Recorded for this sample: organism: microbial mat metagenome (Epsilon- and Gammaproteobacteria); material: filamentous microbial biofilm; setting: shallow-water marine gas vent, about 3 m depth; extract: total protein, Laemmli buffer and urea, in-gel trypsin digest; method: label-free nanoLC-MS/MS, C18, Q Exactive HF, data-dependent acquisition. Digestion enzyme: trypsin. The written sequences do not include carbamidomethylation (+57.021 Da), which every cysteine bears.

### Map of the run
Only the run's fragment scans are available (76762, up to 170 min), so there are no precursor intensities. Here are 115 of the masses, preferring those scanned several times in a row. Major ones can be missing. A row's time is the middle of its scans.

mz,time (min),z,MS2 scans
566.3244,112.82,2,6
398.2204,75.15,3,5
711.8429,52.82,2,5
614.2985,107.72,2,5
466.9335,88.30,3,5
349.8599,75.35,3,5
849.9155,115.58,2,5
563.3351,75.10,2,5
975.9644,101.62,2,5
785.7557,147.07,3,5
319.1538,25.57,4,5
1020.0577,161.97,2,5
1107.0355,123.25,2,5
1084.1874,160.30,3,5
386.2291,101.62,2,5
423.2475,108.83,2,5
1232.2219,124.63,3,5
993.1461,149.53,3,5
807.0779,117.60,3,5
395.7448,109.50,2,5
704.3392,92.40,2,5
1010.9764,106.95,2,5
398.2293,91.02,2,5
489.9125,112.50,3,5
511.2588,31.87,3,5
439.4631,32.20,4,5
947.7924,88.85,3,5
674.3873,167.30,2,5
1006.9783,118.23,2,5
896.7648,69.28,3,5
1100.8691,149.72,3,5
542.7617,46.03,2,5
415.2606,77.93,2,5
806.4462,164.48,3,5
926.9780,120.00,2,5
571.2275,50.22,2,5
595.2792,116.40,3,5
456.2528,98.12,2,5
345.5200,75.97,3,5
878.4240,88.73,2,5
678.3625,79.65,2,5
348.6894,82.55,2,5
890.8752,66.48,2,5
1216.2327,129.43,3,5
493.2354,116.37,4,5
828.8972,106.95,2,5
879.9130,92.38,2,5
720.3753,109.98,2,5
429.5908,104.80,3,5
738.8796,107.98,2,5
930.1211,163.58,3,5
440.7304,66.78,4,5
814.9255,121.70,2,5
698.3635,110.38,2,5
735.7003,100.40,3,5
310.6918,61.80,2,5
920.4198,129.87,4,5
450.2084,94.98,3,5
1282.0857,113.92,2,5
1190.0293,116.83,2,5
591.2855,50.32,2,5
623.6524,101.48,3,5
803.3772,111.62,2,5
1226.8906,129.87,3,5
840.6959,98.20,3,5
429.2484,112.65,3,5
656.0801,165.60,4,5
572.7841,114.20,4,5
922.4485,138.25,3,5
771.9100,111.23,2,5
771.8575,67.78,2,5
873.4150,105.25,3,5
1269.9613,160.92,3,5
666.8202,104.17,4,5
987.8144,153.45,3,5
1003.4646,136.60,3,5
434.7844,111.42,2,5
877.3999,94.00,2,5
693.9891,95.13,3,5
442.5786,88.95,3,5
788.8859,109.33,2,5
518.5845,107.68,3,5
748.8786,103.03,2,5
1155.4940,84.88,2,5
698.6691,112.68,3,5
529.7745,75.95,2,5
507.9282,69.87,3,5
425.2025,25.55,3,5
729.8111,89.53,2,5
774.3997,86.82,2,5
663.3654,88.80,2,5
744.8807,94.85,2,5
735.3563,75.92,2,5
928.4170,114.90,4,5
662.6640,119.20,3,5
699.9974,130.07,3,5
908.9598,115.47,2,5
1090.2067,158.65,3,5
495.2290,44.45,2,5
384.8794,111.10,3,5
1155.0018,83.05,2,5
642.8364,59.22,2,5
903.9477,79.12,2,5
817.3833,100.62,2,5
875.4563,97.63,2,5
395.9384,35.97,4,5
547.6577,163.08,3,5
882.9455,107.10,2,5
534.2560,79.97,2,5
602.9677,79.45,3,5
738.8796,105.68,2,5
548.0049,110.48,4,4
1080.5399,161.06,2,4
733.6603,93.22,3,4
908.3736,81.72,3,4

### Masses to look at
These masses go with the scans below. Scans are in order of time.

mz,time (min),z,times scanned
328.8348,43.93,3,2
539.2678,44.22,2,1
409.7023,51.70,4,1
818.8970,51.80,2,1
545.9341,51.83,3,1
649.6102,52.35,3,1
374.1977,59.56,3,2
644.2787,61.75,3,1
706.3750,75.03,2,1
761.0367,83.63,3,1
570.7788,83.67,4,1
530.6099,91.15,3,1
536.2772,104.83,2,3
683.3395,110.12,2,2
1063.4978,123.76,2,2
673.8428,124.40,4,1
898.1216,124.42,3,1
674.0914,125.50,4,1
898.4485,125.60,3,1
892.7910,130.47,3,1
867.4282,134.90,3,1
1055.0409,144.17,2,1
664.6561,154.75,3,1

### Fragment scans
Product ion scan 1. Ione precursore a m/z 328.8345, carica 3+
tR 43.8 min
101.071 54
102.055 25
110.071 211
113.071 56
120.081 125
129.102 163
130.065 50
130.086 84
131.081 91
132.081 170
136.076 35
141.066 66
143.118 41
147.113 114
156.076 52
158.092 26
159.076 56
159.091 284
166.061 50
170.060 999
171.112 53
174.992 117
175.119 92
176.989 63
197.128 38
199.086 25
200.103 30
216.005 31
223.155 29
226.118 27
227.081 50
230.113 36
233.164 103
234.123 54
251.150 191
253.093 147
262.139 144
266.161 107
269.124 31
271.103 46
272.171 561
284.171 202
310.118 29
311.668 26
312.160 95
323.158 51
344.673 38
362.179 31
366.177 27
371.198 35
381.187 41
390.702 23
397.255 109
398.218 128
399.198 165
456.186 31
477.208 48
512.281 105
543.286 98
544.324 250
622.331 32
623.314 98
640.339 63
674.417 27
Identified fragments:
147.113	y1 +K
262.139	y2 +D
399.198	y3 +H
200.103	y3++
512.281	y4 +L
640.339	y5 +Q
371.198	y6++ +T
362.179	b6++
129.102	y1-H2O
130.086	y1-NH3
381.187	y3-H2O
622.331	y5-H2O
623.314	y5-NH3
311.668	y5-H2O++
312.160	y5-NH3++
390.702	y7-H2O++
456.186	b4-NH3
323.158	parent-NH3+++
366.177	internal-LHD
101.071	Q immonium
110.071	H immonium
159.091	W immonium
Plausible peptides: {"WGTQLHDK": "99%"}

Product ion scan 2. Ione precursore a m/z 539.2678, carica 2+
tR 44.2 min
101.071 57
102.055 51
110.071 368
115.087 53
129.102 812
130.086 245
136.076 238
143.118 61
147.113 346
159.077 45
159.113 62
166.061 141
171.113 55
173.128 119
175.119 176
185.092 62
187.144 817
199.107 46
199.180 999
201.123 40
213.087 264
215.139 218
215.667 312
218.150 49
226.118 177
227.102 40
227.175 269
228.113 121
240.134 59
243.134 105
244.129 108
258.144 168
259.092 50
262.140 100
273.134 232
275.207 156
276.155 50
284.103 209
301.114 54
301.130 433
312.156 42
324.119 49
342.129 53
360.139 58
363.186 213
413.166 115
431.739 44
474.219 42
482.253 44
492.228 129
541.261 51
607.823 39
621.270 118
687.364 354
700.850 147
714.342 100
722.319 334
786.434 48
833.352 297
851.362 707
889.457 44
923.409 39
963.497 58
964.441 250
Identified fragments:
147.113	y1 +K
262.140	y2 +N[Deamidated]
363.186	y3 +T
492.228	y4 +E
621.270	y5 +E
722.319	y6 +T
851.362	y7 +E
964.441	y8 +L
227.175	b2 +LL
129.102	y1-H2O
130.086	y1-NH3
244.129	y2-H2O
474.219	y4-H2O
833.352	y7-H2O
199.180	a2
342.129	internal-ETE-H2O
360.139	internal-ETE
102.055	E immonium
Plausible peptides: {"LLETEETN[Deamidated]K": "99%"}

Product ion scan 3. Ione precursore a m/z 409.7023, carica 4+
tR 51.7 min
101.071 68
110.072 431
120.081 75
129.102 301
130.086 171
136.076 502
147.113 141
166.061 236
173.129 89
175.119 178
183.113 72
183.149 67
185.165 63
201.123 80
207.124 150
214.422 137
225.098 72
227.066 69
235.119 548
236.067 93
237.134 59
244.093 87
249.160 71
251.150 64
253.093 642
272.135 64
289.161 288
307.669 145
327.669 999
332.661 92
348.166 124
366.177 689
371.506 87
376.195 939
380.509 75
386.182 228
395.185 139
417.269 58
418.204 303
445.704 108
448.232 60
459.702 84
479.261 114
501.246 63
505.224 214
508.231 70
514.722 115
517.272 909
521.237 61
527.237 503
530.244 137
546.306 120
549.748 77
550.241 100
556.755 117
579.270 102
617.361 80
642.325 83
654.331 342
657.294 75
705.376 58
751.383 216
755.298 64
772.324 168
Identified fragments:
175.119	y1 +R
289.161	y2 +N
418.204	y3 +E
517.272	y4 +V
654.331	y5 +H
327.669	y5++
751.383	y6 +P
376.195	y6++
579.270	y9++ +YQD
366.177	b3 +IDH
479.261	b4 +L
642.325	b5 +Y
272.135	y2-NH3
348.166	b3-H2O
201.123	a2
207.124	internal-PH-CO
225.098	internal-DH-CO
235.119	internal-PH
237.134	internal-HV
244.093	internal-QD
251.150	internal-HL
253.093	internal-DH
101.071	Q immonium
110.072	H immonium
136.076	Y immonium
Plausible peptides: {"IDHLYQDPHVENR": "99%"}

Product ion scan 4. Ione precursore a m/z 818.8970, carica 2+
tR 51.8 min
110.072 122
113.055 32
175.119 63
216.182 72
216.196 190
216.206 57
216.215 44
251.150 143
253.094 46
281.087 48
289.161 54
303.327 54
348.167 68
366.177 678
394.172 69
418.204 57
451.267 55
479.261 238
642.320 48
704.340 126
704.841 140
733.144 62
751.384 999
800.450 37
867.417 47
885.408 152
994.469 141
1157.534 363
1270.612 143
Identified fragments:
175.119	y1 +R
289.161	y2 +N
418.204	y3 +E
751.384	y6 +PHV
994.469	y8 +QD
1157.534	y9 +Y
1270.612	y10 +L
704.340	y11++ +H
366.177	b3 +IDH
479.261	b4 +L
642.320	b5 +Y
885.408	b7 +QD
348.167	b3-H2O
451.267	a4
251.150	internal-HL
253.094	internal-DH
110.072	H immonium
704.841	y11++ isotope
Plausible peptides: {"IDHLYQDPHVENR at M+1": "99%"}

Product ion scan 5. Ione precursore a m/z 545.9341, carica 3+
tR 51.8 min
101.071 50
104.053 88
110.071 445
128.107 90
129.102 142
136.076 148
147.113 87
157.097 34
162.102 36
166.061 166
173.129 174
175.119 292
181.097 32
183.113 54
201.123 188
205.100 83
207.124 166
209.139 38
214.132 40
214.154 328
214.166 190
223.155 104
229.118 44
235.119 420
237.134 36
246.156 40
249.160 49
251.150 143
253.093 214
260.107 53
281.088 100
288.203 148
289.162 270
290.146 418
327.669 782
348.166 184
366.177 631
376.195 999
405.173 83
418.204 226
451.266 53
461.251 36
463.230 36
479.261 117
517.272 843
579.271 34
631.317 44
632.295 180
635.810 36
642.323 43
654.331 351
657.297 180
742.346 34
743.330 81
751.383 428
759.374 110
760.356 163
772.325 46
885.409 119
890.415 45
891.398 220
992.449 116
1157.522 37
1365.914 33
The same neutral mass as scan 3, in a different charge state and at about the same time. The peaks in common include that scan's y2, y3, y4, y5, y5++, y6, y6++ and y9++.
Identified fragments:
175.119	y1 +R
289.162	y2 +N
418.204	y3 +E
517.272	y4 +V
654.331	y5 +H
327.669	y5++
751.383	y6 +P
376.195	y6++
1157.522	y9 +YQD
579.271	y9++
635.810	y10++ +L
229.118	b2 +ID
366.177	b3 +H
479.261	b4 +L
642.323	b5 +Y
885.409	b7 +QD
348.166	b3-H2O
461.251	b4-H2O
201.123	a2
451.266	a4
207.124	internal-PH-CO
209.139	internal-HV-CO
223.155	internal-HL-CO
235.119	internal-PH
237.134	internal-HV
251.150	internal-HL
253.093	internal-DH
463.230	internal-PHVE
101.071	Q immonium
110.071	H immonium
136.076	Y immonium
Plausible peptides: {"IDHLYQDPHVENR": "99%"}

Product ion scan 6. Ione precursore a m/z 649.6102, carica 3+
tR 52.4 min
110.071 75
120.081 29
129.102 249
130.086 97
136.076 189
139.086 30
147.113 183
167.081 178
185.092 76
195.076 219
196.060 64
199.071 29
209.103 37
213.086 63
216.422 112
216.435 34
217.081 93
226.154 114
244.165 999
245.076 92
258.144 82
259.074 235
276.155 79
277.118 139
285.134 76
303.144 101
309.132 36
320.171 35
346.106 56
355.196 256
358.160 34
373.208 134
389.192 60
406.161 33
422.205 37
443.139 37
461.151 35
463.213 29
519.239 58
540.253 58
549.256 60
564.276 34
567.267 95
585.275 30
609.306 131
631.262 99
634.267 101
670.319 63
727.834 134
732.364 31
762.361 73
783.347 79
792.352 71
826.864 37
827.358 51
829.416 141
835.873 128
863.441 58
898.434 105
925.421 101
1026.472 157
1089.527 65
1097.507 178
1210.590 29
Identified fragments: none made
Plausible peptides: not identified

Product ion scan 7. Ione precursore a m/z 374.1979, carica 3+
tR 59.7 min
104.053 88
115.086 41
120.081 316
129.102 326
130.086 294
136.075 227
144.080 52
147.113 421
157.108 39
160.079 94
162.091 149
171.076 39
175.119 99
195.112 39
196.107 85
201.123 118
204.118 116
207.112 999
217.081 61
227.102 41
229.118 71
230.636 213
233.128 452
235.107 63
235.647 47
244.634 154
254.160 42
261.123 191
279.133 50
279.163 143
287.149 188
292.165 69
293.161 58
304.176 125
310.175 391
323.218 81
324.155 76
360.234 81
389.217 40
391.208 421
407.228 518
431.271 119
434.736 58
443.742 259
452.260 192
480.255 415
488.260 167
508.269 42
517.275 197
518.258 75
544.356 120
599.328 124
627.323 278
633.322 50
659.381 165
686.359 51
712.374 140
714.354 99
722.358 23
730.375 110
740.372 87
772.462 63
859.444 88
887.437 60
Identified fragments:
147.113	y1 +K
310.175	y2 +Y
407.228	y3 +P
204.118	y3++
633.322	y5 +PE
730.375	y6 +P
443.742	y7++ +R
517.275	y8++ +F
235.107	b2 +SF
391.208	b3 +R
196.107	b3++
488.260	b4 +P
244.634	b4++
293.161	b5++ +P
714.354	b6 +E
129.102	y1-H2O
130.086	y1-NH3
292.165	y2-H2O
389.217	y3-H2O
518.258	y4-H2O
434.736	y7-H2O++
508.269	y8-H2O++
207.112	a2
686.359	a6
195.112	internal-PP
227.102	internal-PE
233.128	internal-PY-CO
254.160	internal-RP
261.123	internal-PY
304.176	internal-FR
324.155	internal-PPE
480.255	internal-RPPE
120.081	F immonium
136.075	Y immonium
Plausible peptides: {"SFRPPEPYK": "95%"}

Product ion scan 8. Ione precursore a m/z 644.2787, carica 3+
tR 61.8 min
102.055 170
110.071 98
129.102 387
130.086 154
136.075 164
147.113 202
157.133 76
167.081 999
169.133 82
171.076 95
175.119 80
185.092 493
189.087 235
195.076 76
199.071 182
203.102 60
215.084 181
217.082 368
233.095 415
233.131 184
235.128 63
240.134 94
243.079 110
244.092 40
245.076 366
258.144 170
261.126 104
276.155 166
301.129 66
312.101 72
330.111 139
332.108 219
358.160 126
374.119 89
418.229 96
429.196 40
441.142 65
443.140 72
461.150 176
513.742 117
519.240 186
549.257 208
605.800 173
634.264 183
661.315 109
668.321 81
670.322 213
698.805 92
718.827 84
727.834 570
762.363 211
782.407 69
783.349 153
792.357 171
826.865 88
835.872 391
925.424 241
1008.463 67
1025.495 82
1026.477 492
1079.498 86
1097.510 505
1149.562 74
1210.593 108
Identified fragments: none made
Plausible peptides: unassigned

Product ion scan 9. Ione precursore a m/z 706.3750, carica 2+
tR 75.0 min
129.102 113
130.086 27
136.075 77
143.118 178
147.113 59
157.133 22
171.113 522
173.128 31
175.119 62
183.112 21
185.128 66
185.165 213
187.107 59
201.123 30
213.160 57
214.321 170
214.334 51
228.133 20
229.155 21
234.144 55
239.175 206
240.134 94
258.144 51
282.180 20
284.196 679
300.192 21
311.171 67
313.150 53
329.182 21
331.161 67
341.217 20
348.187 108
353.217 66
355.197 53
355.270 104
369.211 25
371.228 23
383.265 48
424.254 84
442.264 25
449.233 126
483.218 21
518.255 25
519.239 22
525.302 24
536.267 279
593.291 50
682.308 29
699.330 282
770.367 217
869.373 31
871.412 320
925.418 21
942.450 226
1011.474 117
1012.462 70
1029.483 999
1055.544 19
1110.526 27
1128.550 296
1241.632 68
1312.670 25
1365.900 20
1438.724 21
Identified fragments:
147.113	y1 +K
234.144	y2 +S
348.187	y3 +N
449.233	y4 +T
536.267	y5 +S
699.330	y6 +Y
770.367	y7 +A
871.412	y8 +T
942.450	y9 +A
1029.483	y10 +S
1128.550	y11 +V
1241.632	y12 +L
1312.670	y13 +A
171.113	b2 +VA
284.196	b3 +L
383.265	b4 +V
129.102	y1-H2O
130.086	y1-NH3
331.161	y3-NH3
518.255	y5-H2O
519.239	y5-NH3
682.308	y6-NH3
925.418	y9-NH3
1011.474	y10-H2O
1012.462	y10-NH3
143.118	a2
355.270	a4
157.133	internal-AL-CO
185.128	internal-AL
185.165	internal-LV-CO
187.107	internal-VS
213.160	internal-LV
240.134	internal-VSA-H2O
258.144	internal-VSA
282.180	internal-LVS-H2O
300.192	internal-LVS
371.228	internal-ALVS
136.075	Y immonium
Plausible peptides: {"VALVSATAYSTNSK": "99%"}

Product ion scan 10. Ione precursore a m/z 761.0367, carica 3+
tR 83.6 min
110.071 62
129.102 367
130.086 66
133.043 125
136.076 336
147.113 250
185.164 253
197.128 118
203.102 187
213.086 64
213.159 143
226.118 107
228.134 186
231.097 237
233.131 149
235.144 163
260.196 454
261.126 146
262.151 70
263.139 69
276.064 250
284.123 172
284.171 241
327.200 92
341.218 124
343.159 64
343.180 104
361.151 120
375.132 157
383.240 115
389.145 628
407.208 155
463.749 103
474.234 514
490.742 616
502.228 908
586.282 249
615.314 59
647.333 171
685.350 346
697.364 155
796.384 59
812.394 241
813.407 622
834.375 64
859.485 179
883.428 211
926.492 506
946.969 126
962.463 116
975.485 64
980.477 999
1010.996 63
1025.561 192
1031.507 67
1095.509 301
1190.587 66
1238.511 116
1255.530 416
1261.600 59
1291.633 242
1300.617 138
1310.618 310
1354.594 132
Identified fragments:
147.113	y1 +K
284.171	y2 +H
383.240	y3 +V
697.364	y6 +NAE
812.394	y7 +D
883.428	y8 +A
980.477	y9 +P
490.742	y9++
1095.509	y10 +D
1255.530	y11 +C
1354.594	y12 +V
586.282	b5
685.350	b6 +V
343.180	b6++
813.407	b7 +Q
407.208	b7++
926.492	b8 +I
463.749	b8++
1025.561	b9 +V
1300.617	b11 +CD
129.102	y1-H2O
130.086	y1-NH3
962.463	y9-H2O
1238.511	y11-NH3
226.118	b2-H2O
796.384	b7-NH3
185.164	internal-IV-CO
213.086	internal-DP
213.159	internal-IV
228.134	internal-QV
276.064	internal-CD
284.123	internal-DPA
327.200	internal-QVV
341.218	internal-VQI
343.159	internal-DQV
375.132	internal-VCD
110.071	H immonium
133.043	C(cam) immonium
Plausible peptides: {"DKDQVVQIVCDPADNAEVHK at M+1": "99%"}

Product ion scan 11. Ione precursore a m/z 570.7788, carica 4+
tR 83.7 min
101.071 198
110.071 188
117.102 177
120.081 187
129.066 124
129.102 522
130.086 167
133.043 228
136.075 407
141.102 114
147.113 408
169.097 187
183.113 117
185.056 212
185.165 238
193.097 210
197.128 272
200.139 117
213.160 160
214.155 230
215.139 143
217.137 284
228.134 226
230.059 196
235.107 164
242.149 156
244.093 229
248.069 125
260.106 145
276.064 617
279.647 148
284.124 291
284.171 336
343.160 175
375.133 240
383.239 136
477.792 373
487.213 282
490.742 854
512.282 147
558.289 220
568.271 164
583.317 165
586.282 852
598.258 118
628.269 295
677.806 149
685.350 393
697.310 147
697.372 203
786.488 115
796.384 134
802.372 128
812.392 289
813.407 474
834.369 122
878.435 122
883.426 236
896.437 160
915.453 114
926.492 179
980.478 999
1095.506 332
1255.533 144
Identified fragments:
147.113	y1 +K
284.171	y2 +H
383.239	y3 +V
512.282	y4 +E
583.317	y5 +A
812.392	y7 +DN
883.426	y8 +A
980.478	y9 +P
490.742	y9++
1095.506	y10 +D
1255.533	y11 +C
628.269	y11++
677.806	y12++ +V
487.213	b4
586.282	b5 +V
685.350	b6 +V
813.407	b7 +Q
926.492	b8 +I
129.102	y1-H2O
130.086	y1-NH3
235.107	b4-H2O++
568.271	b5-H2O
796.384	b7-NH3
558.289	a5
141.102	internal-PA-CO
169.097	internal-PA
185.165	internal-IV-CO
200.139	internal-QV-CO
213.160	internal-IV
214.155	internal-QI-CO
228.134	internal-QV
242.149	internal-QI
244.093	internal-DQ
248.069	internal-CD-CO
260.106	internal-VC
276.064	internal-CD
284.124	internal-DPA
343.160	internal-DQV
375.133	internal-VCD
101.071	Q immonium
110.071	H immonium
133.043	C(cam) immonium
Plausible peptides: {"DKDQVVQIVCDPADNAEVHK": "99%"}

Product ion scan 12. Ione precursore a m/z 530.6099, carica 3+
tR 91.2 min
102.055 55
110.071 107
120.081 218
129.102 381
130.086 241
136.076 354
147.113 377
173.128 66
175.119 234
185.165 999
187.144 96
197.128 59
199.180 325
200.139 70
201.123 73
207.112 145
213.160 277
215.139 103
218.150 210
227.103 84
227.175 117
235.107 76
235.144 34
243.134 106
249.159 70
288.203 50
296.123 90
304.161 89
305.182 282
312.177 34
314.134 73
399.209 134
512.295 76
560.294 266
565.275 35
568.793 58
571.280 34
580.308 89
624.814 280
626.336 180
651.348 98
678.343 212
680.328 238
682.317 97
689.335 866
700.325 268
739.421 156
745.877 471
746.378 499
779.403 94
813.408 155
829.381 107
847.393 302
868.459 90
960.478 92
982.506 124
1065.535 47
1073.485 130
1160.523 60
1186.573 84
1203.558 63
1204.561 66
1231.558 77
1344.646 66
Identified fragments:
175.119	y1 +R
312.177	y2 +H
399.209	y3 +S
512.295	y4 +L
626.336	y5 +N
739.421	y6 +L
868.459	y7 +E
982.506	y8 +N
565.275	y9++ +M[Oxidation]
227.175	b2 +IL
199.180	a2
102.055	E immonium
110.071	H immonium
136.076	Y immonium
Plausible peptides: {"ILYAM[Oxidation]NELNLSHR": "99%"}

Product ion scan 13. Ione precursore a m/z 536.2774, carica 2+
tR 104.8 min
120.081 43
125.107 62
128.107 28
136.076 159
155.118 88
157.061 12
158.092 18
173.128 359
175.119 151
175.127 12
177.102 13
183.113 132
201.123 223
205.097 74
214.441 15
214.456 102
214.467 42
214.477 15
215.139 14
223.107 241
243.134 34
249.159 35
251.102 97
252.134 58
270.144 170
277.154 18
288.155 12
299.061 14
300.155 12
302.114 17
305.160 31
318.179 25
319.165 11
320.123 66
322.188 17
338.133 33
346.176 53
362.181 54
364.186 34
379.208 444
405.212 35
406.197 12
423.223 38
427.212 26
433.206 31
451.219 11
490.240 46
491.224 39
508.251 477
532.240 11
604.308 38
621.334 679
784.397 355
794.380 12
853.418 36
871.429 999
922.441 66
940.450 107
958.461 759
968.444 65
Identified fragments:
175.119	y1 +R
322.188	y2 +F
379.208	y3 +G
508.251	y4 +E
621.334	y5 +L
784.397	y6 +Y
871.429	y7 +S
958.461	y8 +S
201.123	b2 +LS
288.155	b3 +S
451.219	b4 +Y
158.092	y1-NH3
305.160	y2-NH3
362.181	y3-NH3
490.240	y4-H2O
491.224	y4-NH3
604.308	y5-NH3
853.418	y7-H2O
427.212	y7-H2O++
940.450	y8-H2O
183.113	b2-H2O
270.144	b3-H2O
433.206	b4-H2O
173.128	a2
423.223	a4
177.102	internal-GF-CO
205.097	internal-GF
215.139	internal-LE-CO
223.107	internal-SY-CO
243.134	internal-LE
249.159	internal-YL-CO
251.102	internal-SY
277.154	internal-YL
300.155	internal-LEG
320.123	internal-SSY-H2O
338.133	internal-SSY
346.176	internal-SYL-H2O
364.186	internal-SYL
406.197	internal-YLE
120.081	F immonium
136.076	Y immonium
Plausible peptides: {"LSSYLEGFR": "99%"}

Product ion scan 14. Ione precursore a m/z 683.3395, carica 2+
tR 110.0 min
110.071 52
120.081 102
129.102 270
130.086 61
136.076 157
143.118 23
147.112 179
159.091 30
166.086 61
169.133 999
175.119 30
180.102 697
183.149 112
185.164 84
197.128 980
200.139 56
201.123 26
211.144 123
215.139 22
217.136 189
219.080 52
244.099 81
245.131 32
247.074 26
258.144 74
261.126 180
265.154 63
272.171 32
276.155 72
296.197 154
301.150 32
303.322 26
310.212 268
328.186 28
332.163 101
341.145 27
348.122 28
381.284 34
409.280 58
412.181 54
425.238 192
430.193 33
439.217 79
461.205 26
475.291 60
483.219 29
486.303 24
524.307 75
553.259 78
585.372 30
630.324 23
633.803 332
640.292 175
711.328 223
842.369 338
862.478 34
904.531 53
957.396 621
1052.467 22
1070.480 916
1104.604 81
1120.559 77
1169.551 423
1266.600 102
Identified fragments:
147.112	y1 +K
276.155	y2 +E
439.217	y3 +Y
553.259	y4 +N
640.292	y5 +S
711.328	y6 +A
842.369	y7 +M
957.396	y8 +D
1070.480	y9 +L
1169.551	y10 +V
1266.600	y11 +P
633.803	y11++
197.128	b2 +VP
296.197	b3 +V
409.280	b4 +L
524.307	b5 +D
129.102	y1-H2O
130.086	y1-NH3
258.144	y2-H2O
1052.467	y9-H2O
169.133	a2
381.284	a4
219.080	internal-DM-CO
247.074	internal-DM
310.212	internal-PVL
328.186	internal-VLD
425.238	internal-PVLD
136.076	Y immonium
Plausible peptides: {"VPVLDMASNYEK": "99%"}

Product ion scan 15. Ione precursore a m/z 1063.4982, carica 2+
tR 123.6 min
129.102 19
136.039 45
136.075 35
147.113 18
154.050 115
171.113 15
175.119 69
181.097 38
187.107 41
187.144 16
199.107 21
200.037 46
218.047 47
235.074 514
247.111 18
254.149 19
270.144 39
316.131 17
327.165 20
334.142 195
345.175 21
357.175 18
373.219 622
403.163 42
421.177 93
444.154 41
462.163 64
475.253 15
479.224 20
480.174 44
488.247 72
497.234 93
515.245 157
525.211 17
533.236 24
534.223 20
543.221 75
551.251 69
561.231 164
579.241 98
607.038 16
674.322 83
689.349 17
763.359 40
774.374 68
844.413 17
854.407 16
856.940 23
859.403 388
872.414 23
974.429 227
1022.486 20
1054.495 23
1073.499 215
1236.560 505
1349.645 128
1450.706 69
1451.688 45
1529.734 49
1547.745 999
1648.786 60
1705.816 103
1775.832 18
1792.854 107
Identified fragments: none made
Plausible peptides: unknown

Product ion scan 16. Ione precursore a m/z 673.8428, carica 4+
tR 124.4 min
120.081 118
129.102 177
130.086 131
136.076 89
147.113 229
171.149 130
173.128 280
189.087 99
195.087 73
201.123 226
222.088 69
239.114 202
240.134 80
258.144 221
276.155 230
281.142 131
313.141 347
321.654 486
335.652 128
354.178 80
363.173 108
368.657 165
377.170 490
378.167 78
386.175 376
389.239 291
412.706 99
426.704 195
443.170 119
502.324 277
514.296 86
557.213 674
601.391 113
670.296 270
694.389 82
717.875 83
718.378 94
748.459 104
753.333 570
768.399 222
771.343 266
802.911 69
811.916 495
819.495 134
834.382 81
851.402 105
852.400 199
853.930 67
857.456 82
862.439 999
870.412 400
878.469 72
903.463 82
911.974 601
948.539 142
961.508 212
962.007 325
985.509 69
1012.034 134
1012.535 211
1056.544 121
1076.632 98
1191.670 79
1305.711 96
Identified fragments:
147.113	y1 +K
276.155	y2 +E
389.239	y3 +L
502.324	y4 +L
601.391	y5 +V
748.459	y6 +F
819.495	y7 +A
948.539	y8 +E
1076.632	y9 +K
1191.670	y10 +D
1305.711	y11 +N
717.875	y12++ +E
768.399	y13++ +T
811.916	y14++ +S
862.439	y15++ +T
911.974	y16++ +V
961.508	y17++ +V
1012.034	y18++ +T
239.114	b2 +TH
443.170	b4 +GM[Oxidation]
222.088	b4++
557.213	b5 +N
670.296	b6 +I
335.652	b6++
771.343	b7 +T
386.175	b7++
870.412	b8 +V
129.102	y1-H2O
130.086	y1-NH3
258.144	y2-H2O
802.911	y14-H2O++
853.930	y15-NH3++
903.463	y16-NH3++
753.333	b7-H2O
377.170	b7-H2O++
852.400	b8-H2O
426.704	b8-H2O++
173.128	internal-TV-CO
189.087	internal-TS
195.087	internal-HG
201.123	internal-TV
120.081	F immonium
718.378	y12++ isotope
962.007	y17++ isotope
1012.535	y18++ isotope
Plausible peptides: {"THGM[Oxidation]NITVVTSTENDKEAFVLLEK": "99%"}

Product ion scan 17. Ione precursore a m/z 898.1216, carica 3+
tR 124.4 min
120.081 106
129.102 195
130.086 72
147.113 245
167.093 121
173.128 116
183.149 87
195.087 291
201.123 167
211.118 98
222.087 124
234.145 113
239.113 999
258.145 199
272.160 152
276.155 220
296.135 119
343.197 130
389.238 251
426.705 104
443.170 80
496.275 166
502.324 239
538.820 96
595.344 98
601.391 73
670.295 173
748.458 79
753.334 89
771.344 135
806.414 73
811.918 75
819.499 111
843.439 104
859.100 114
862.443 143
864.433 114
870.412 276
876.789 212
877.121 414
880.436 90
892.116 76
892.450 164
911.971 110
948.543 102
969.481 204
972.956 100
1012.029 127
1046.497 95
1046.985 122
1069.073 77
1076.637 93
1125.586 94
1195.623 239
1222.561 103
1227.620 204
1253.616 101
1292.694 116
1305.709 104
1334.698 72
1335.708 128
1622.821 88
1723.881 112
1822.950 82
Same neutral mass as scan 16, at another charge and at about the same time. The peaks in common include scan 16's y7, y8, y9, y11, y14++, y15++, y16++ and y18++.
Identified fragments:
147.113	y1 +K
276.155	y2 +E
389.238	y3 +L
502.324	y4 +L
601.391	y5 +V
748.458	y6 +F
819.499	y7 +A
948.543	y8 +E
1076.637	y9 +K
538.820	y9++
1305.709	y11 +ND
1622.821	y14 +STE
811.918	y14++
1723.881	y15 +T
862.443	y15++
1822.950	y16 +V
911.971	y16++
1012.029	y18++ +TV
1125.586	y20++ +NI
1227.620	y22++ +GM[Oxidation]
864.433	y23+++ +H
239.113	b2 +TH
296.135	b3 +G
443.170	b4 +M[Oxidation]
222.087	b4++
670.295	b6 +NI
771.344	b7 +T
870.412	b8 +V
969.481	b9 +V
972.956	b18++
1046.497	b19++ +F
129.102	y1-H2O
130.086	y1-NH3
258.145	y2-H2O
1195.623	y22-CH4SO++
753.334	b7-H2O
806.414	b8-CH4SO
426.705	b8-H2O++
211.118	a2
876.789	parent-CH4SO+++
892.116	parent-H2O+++
892.450	parent-NH3+++
167.093	internal-HG-CO
173.128	internal-TV-CO
195.087	internal-HG
201.123	internal-TV
120.081	F immonium
877.121	parent-CH4SO+++ isotope
Plausible peptides: {"THGM[Oxidation]NITVVTSTENDKEAFVLLEK": "99%"}

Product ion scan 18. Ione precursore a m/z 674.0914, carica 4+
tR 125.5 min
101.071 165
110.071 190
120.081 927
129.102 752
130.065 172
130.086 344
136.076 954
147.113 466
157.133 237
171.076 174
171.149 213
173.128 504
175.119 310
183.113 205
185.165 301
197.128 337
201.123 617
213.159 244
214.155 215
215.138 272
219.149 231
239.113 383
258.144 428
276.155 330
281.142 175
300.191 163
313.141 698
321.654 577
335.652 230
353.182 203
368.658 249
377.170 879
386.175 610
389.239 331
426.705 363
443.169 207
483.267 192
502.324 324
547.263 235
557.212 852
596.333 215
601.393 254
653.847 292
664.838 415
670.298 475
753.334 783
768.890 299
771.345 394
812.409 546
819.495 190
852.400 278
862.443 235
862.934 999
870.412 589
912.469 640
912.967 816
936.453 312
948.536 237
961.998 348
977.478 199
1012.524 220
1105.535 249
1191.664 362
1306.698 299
Relative to scan 17, the neutral mass is about 0.99 Da heavier. The peaks in common include scan 17's b8, y1, y2, y3, y4, y5, y7 and y8. Moved by the same mass, divided by the ion's charge: that scan's y11 to 1306.698, y14++ to 812.409, y15++ to 862.934, y16++ to 912.469, y18++ to 1012.524.
Identified fragments:
147.113	y1 +K
276.155	y2 +E
389.239	y3 +L
502.324	y4 +L
601.393	y5 +V
819.495	y7 +AF
948.536	y8 +E
1191.664	y10 +DK
596.333	y10++
1306.698	y11 +N[Deamidated]
653.847	y11++
768.890	y13++ +TE
812.409	y14++ +S
862.934	y15++ +T
912.469	y16++ +V
961.998	y17++ +V
1012.524	y18++ +T
239.113	b2 +TH
443.169	b4 +GM[Oxidation]
557.212	b5 +N
670.298	b6 +I
335.652	b6++
771.345	b7 +T
386.175	b7++
870.412	b8 +V
129.102	y1-H2O
130.086	y1-NH3
258.144	y2-H2O
753.334	b7-H2O
377.170	b7-H2O++
852.400	b8-H2O
426.705	b8-H2O++
173.128	internal-TV-CO
183.113	internal-TV-H2O
185.165	internal-VL-CO
197.128	internal-IT-H2O
201.123	internal-TV
213.159	internal-VL
215.138	internal-IT
300.191	internal-TVV
110.071	H immonium
120.081	F immonium
912.967	y16++ isotope
Plausible peptides: {"THGM[Oxidation]NITVVTSTEN[Deamidated]DKEAFVLLEK": "99%"}

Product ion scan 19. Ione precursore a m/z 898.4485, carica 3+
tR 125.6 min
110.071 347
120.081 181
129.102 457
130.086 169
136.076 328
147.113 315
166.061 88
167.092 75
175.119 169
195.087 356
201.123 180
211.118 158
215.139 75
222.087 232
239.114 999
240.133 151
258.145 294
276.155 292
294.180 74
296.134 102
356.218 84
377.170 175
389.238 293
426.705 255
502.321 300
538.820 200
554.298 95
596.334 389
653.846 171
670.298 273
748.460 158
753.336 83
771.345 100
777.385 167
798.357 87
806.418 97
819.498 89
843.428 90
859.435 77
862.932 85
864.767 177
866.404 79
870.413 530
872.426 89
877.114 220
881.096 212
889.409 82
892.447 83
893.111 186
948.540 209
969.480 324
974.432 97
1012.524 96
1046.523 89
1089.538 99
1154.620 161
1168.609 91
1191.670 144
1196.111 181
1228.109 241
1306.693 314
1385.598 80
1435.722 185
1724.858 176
The same neutral mass as scan 18, at another charge and at about the same time. Recurring here: that scan's y7, y8, y10, y10++, y11, y11++, y15++ and y18++.
Identified fragments:
147.113	y1 +K
276.155	y2 +E
389.238	y3 +L
502.321	y4 +L
748.460	y6 +FV
819.498	y7 +A
948.540	y8 +E
538.820	y9++ +K
1191.670	y10 +D
596.334	y10++
1306.693	y11 +N[Deamidated]
653.846	y11++
1435.722	y12 +E
1724.858	y15 +TST
862.932	y15++
1012.524	y18++ +TVV
1228.109	y22++
864.767	y23+++ +H
239.114	b2 +TH
296.134	b3 +G
222.087	b4++ +M[Oxidation]
670.298	b6 +NI
771.345	b7 +T
870.413	b8 +V
969.480	b9 +V
129.102	y1-H2O
130.086	y1-NH3
258.145	y2-H2O
1196.111	y22-CH4SO++
753.336	b7-H2O
377.170	b7-H2O++
806.418	b8-CH4SO
426.705	b8-H2O++
211.118	a2
877.114	parent-CH4SO+++
892.447	parent-H2O+++
167.092	internal-HG-CO
195.087	internal-HG
201.123	internal-TV
215.139	internal-IT
356.218	internal-LLE
110.071	H immonium
120.081	F immonium
Plausible peptides: {"THGM[Oxidation]NITVVTSTEN[Deamidated]DKEAFVLLEK": "99%"}

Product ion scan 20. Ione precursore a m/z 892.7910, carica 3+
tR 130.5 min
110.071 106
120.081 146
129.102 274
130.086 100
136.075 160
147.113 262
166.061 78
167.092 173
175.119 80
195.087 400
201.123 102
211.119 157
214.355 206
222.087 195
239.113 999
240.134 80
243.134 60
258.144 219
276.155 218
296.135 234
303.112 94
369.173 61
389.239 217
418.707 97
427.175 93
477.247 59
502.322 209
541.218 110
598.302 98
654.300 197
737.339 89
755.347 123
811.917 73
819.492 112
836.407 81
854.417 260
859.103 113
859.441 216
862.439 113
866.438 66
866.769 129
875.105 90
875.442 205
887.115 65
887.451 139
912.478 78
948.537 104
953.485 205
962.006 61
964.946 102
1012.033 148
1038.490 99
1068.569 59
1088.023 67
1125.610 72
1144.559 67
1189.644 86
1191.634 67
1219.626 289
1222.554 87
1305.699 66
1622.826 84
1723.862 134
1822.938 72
Against scan 16, the neutral mass is about 15.99 Da lighter. The peaks in common include that scan's y3, y4, y7, y8, y11, y14++, y15++ and y18++. Moved by the same mass: that scan's b4 to 427.175, b5 to 541.218, b6 to 654.300, b7 to 755.347, b8 to 854.417.
Identified fragments:
147.113	y1 +K
276.155	y2 +E
389.239	y3 +L
502.322	y4 +L
819.492	y7 +AFV
948.537	y8 +E
1305.699	y11 +NDK
1622.826	y14 +STE
811.917	y14++
1723.862	y15 +T
862.439	y15++
1822.938	y16 +V
1012.033	y18++ +TV
1068.569	y19++ +I
1219.626	y22++ +GMN
859.103	y23+++ +H
239.113	b2 +TH
296.135	b3 +G
427.175	b4 +M
541.218	b5 +N
654.300	b6 +I
755.347	b7 +T
854.417	b8 +V
953.485	b9 +V
477.247	b9++
964.946	b18++
1038.490	b19++ +F
1088.023	b20++ +V
1144.559	b21++ +L
129.102	y1-H2O
130.086	y1-NH3
258.144	y2-H2O
737.339	b7-H2O
369.173	b7-H2O++
836.407	b8-H2O
418.707	b8-H2O++
211.119	a2
887.115	parent-NH3+++
167.092	internal-HG-CO
195.087	internal-HG
201.123	internal-TV
243.134	internal-LE
303.112	internal-GMN
110.071	H immonium
120.081	F immonium
859.441	y23+++ isotope
887.451	parent-NH3+++ isotope
Plausible peptides: {"THGMNITVVTSTENDKEAFVLLEK": "99%"}

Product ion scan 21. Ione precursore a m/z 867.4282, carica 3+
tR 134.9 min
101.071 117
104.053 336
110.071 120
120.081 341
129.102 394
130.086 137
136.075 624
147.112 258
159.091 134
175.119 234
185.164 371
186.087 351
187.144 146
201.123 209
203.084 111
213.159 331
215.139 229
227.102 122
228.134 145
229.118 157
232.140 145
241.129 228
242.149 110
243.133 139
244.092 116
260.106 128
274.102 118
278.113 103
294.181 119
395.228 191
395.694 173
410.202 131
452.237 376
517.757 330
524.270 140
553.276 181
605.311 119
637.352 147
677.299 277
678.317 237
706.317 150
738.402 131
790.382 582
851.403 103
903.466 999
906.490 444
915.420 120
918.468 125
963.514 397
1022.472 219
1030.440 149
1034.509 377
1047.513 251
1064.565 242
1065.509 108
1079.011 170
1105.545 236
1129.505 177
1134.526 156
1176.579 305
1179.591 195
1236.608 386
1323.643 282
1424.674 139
Identified fragments:
147.112	y1 +K
294.181	y2 +F
395.228	y3 +T
524.270	y4 +E
637.352	y5 +L
738.402	y6 +T
906.490	y8 +PA
963.514	y9 +G
1064.565	y10 +T
1179.591	y11 +D
1236.608	y12 +G
1323.643	y13 +S
677.299	b5
790.382	b6 +L
395.694	b6++
903.466	b7 +I
452.237	b7++
1034.509	b8 +M
517.757	b8++
1105.545	b9 +A
553.276	b9++
1176.579	b10 +A
129.102	y1-H2O
130.086	y1-NH3
187.144	internal-TL-CO
203.084	internal-MA
215.139	internal-TL
243.133	internal-LE
244.092	internal-NE
274.102	internal-GDT
278.113	internal-NY
104.053	M immonium
120.081	F immonium
136.075	Y immonium
Plausible peptides: {"RNENYLIMAATSGDTGPATLETFK": "99%"}

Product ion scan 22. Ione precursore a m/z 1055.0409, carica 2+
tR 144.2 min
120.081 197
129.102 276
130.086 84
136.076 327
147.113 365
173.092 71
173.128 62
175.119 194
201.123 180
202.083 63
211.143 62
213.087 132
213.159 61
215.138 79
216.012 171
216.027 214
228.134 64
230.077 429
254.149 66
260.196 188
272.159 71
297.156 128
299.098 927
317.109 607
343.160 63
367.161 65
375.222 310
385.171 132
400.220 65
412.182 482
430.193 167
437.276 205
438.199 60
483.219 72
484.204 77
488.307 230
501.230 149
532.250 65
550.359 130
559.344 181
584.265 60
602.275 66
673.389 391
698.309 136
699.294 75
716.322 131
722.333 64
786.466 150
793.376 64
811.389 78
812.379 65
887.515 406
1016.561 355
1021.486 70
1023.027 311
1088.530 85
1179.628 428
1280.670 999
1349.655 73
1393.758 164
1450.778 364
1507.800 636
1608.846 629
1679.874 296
Identified fragments:
375.222	y4
488.307	y5 +L
559.344	y6 +A
673.389	y7 +N
786.466	y8 +L
887.515	y9 +T
1016.561	y10 +E
1179.628	y11 +Y
1280.670	y12 +T
1393.758	y13 +I
1450.778	y14 +G
1507.800	y15 +G
1608.846	y16 +T
1679.874	y17 +A
230.077	b2 +DN
317.109	b3 +S
430.193	b4 +L
501.230	b5 +A
602.275	b6 +T
716.322	b8 +GG
299.098	b3-H2O
412.182	b4-H2O
483.219	b5-H2O
484.204	b5-NH3
584.265	b6-H2O
698.309	b8-H2O
699.294	b8-NH3
811.389	b9-H2O
812.379	b9-NH3
202.083	a2
173.092	internal-AT
173.128	internal-SL-CO
201.123	internal-SL
215.138	internal-IT
228.134	internal-LN
254.149	internal-SLA-H2O
272.159	internal-SLA
400.220	internal-TLNA
136.076	Y immonium
Plausible peptides: {"DNSLATGGITYETLNALSVGL": "99%"}

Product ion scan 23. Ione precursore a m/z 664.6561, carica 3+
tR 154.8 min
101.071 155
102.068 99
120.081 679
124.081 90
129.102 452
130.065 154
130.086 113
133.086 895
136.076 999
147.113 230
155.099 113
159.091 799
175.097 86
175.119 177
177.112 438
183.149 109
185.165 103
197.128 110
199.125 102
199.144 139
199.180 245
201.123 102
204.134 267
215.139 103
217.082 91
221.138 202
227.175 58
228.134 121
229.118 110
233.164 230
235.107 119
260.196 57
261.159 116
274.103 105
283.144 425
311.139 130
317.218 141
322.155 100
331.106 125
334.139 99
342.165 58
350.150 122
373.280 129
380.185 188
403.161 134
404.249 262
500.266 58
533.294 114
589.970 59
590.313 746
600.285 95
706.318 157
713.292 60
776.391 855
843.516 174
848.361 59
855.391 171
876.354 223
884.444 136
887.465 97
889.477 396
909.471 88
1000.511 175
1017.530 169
Identified fragments:
147.113	y1 +K
204.134	y2 +G
317.218	y3 +L
404.249	y4 +S
533.294	y5 +E
590.313	y6 +G
776.391	y7 +W
889.477	y8 +L
1017.530	y9 +Q
311.139	b2 +YF
713.292	b5 +SEW
876.354	b6 +Y
129.102	y1-H2O
130.086	y1-NH3
380.185	y7-NH3++
1000.511	y9-NH3
500.266	y9-H2O++
283.144	a2
848.361	a6
201.123	internal-SL
217.082	internal-SE
228.134	internal-VQ
235.107	internal-FS
274.103	internal-GES
322.155	internal-WY-CO
350.150	internal-WY
403.161	internal-SEW
101.071	Q immonium
120.081	F immonium
136.076	Y immonium
159.091	W immonium
Plausible peptides: {"YFSEWYVQLWGESLGK": "99%"}

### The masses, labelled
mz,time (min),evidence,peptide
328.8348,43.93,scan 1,WGTQLHDK
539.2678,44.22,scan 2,LLETEETN[Deamidated]K
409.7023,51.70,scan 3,IDHLYQDPHVENR
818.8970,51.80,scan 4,IDHLYQDPHVENR at M+1
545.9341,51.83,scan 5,IDHLYQDPHVENR
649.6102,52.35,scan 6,unknown
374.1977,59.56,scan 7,SFRPPEPYK
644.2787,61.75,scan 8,unknown
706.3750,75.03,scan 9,VALVSATAYSTNSK
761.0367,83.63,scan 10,DKDQVVQIVCDPADNAEVHK at M+1
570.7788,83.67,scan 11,DKDQVVQIVCDPADNAEVHK
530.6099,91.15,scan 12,ILYAM[Oxidation]NELNLSHR
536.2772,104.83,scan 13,LSSYLEGFR
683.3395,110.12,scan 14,VPVLDMASNYEK
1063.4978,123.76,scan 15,unknown
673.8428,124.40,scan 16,THGM[Oxidation]NITVVTSTENDKEAFVLLEK
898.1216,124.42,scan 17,THGM[Oxidation]NITVVTSTENDKEAFVLLEK
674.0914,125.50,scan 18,THGM[Oxidation]NITVVTSTEN[Deamidated]DKEAFVLLEK
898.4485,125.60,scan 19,THGM[Oxidation]NITVVTSTEN[Deamidated]DKEAFVLLEK
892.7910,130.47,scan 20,THGMNITVVTSTENDKEAFVLLEK
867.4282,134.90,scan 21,RNENYLIMAATSGDTGPATLETFK
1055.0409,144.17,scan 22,DNSLATGGITYETLNALSVGL
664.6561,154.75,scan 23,YFSEWYVQLWGESLGK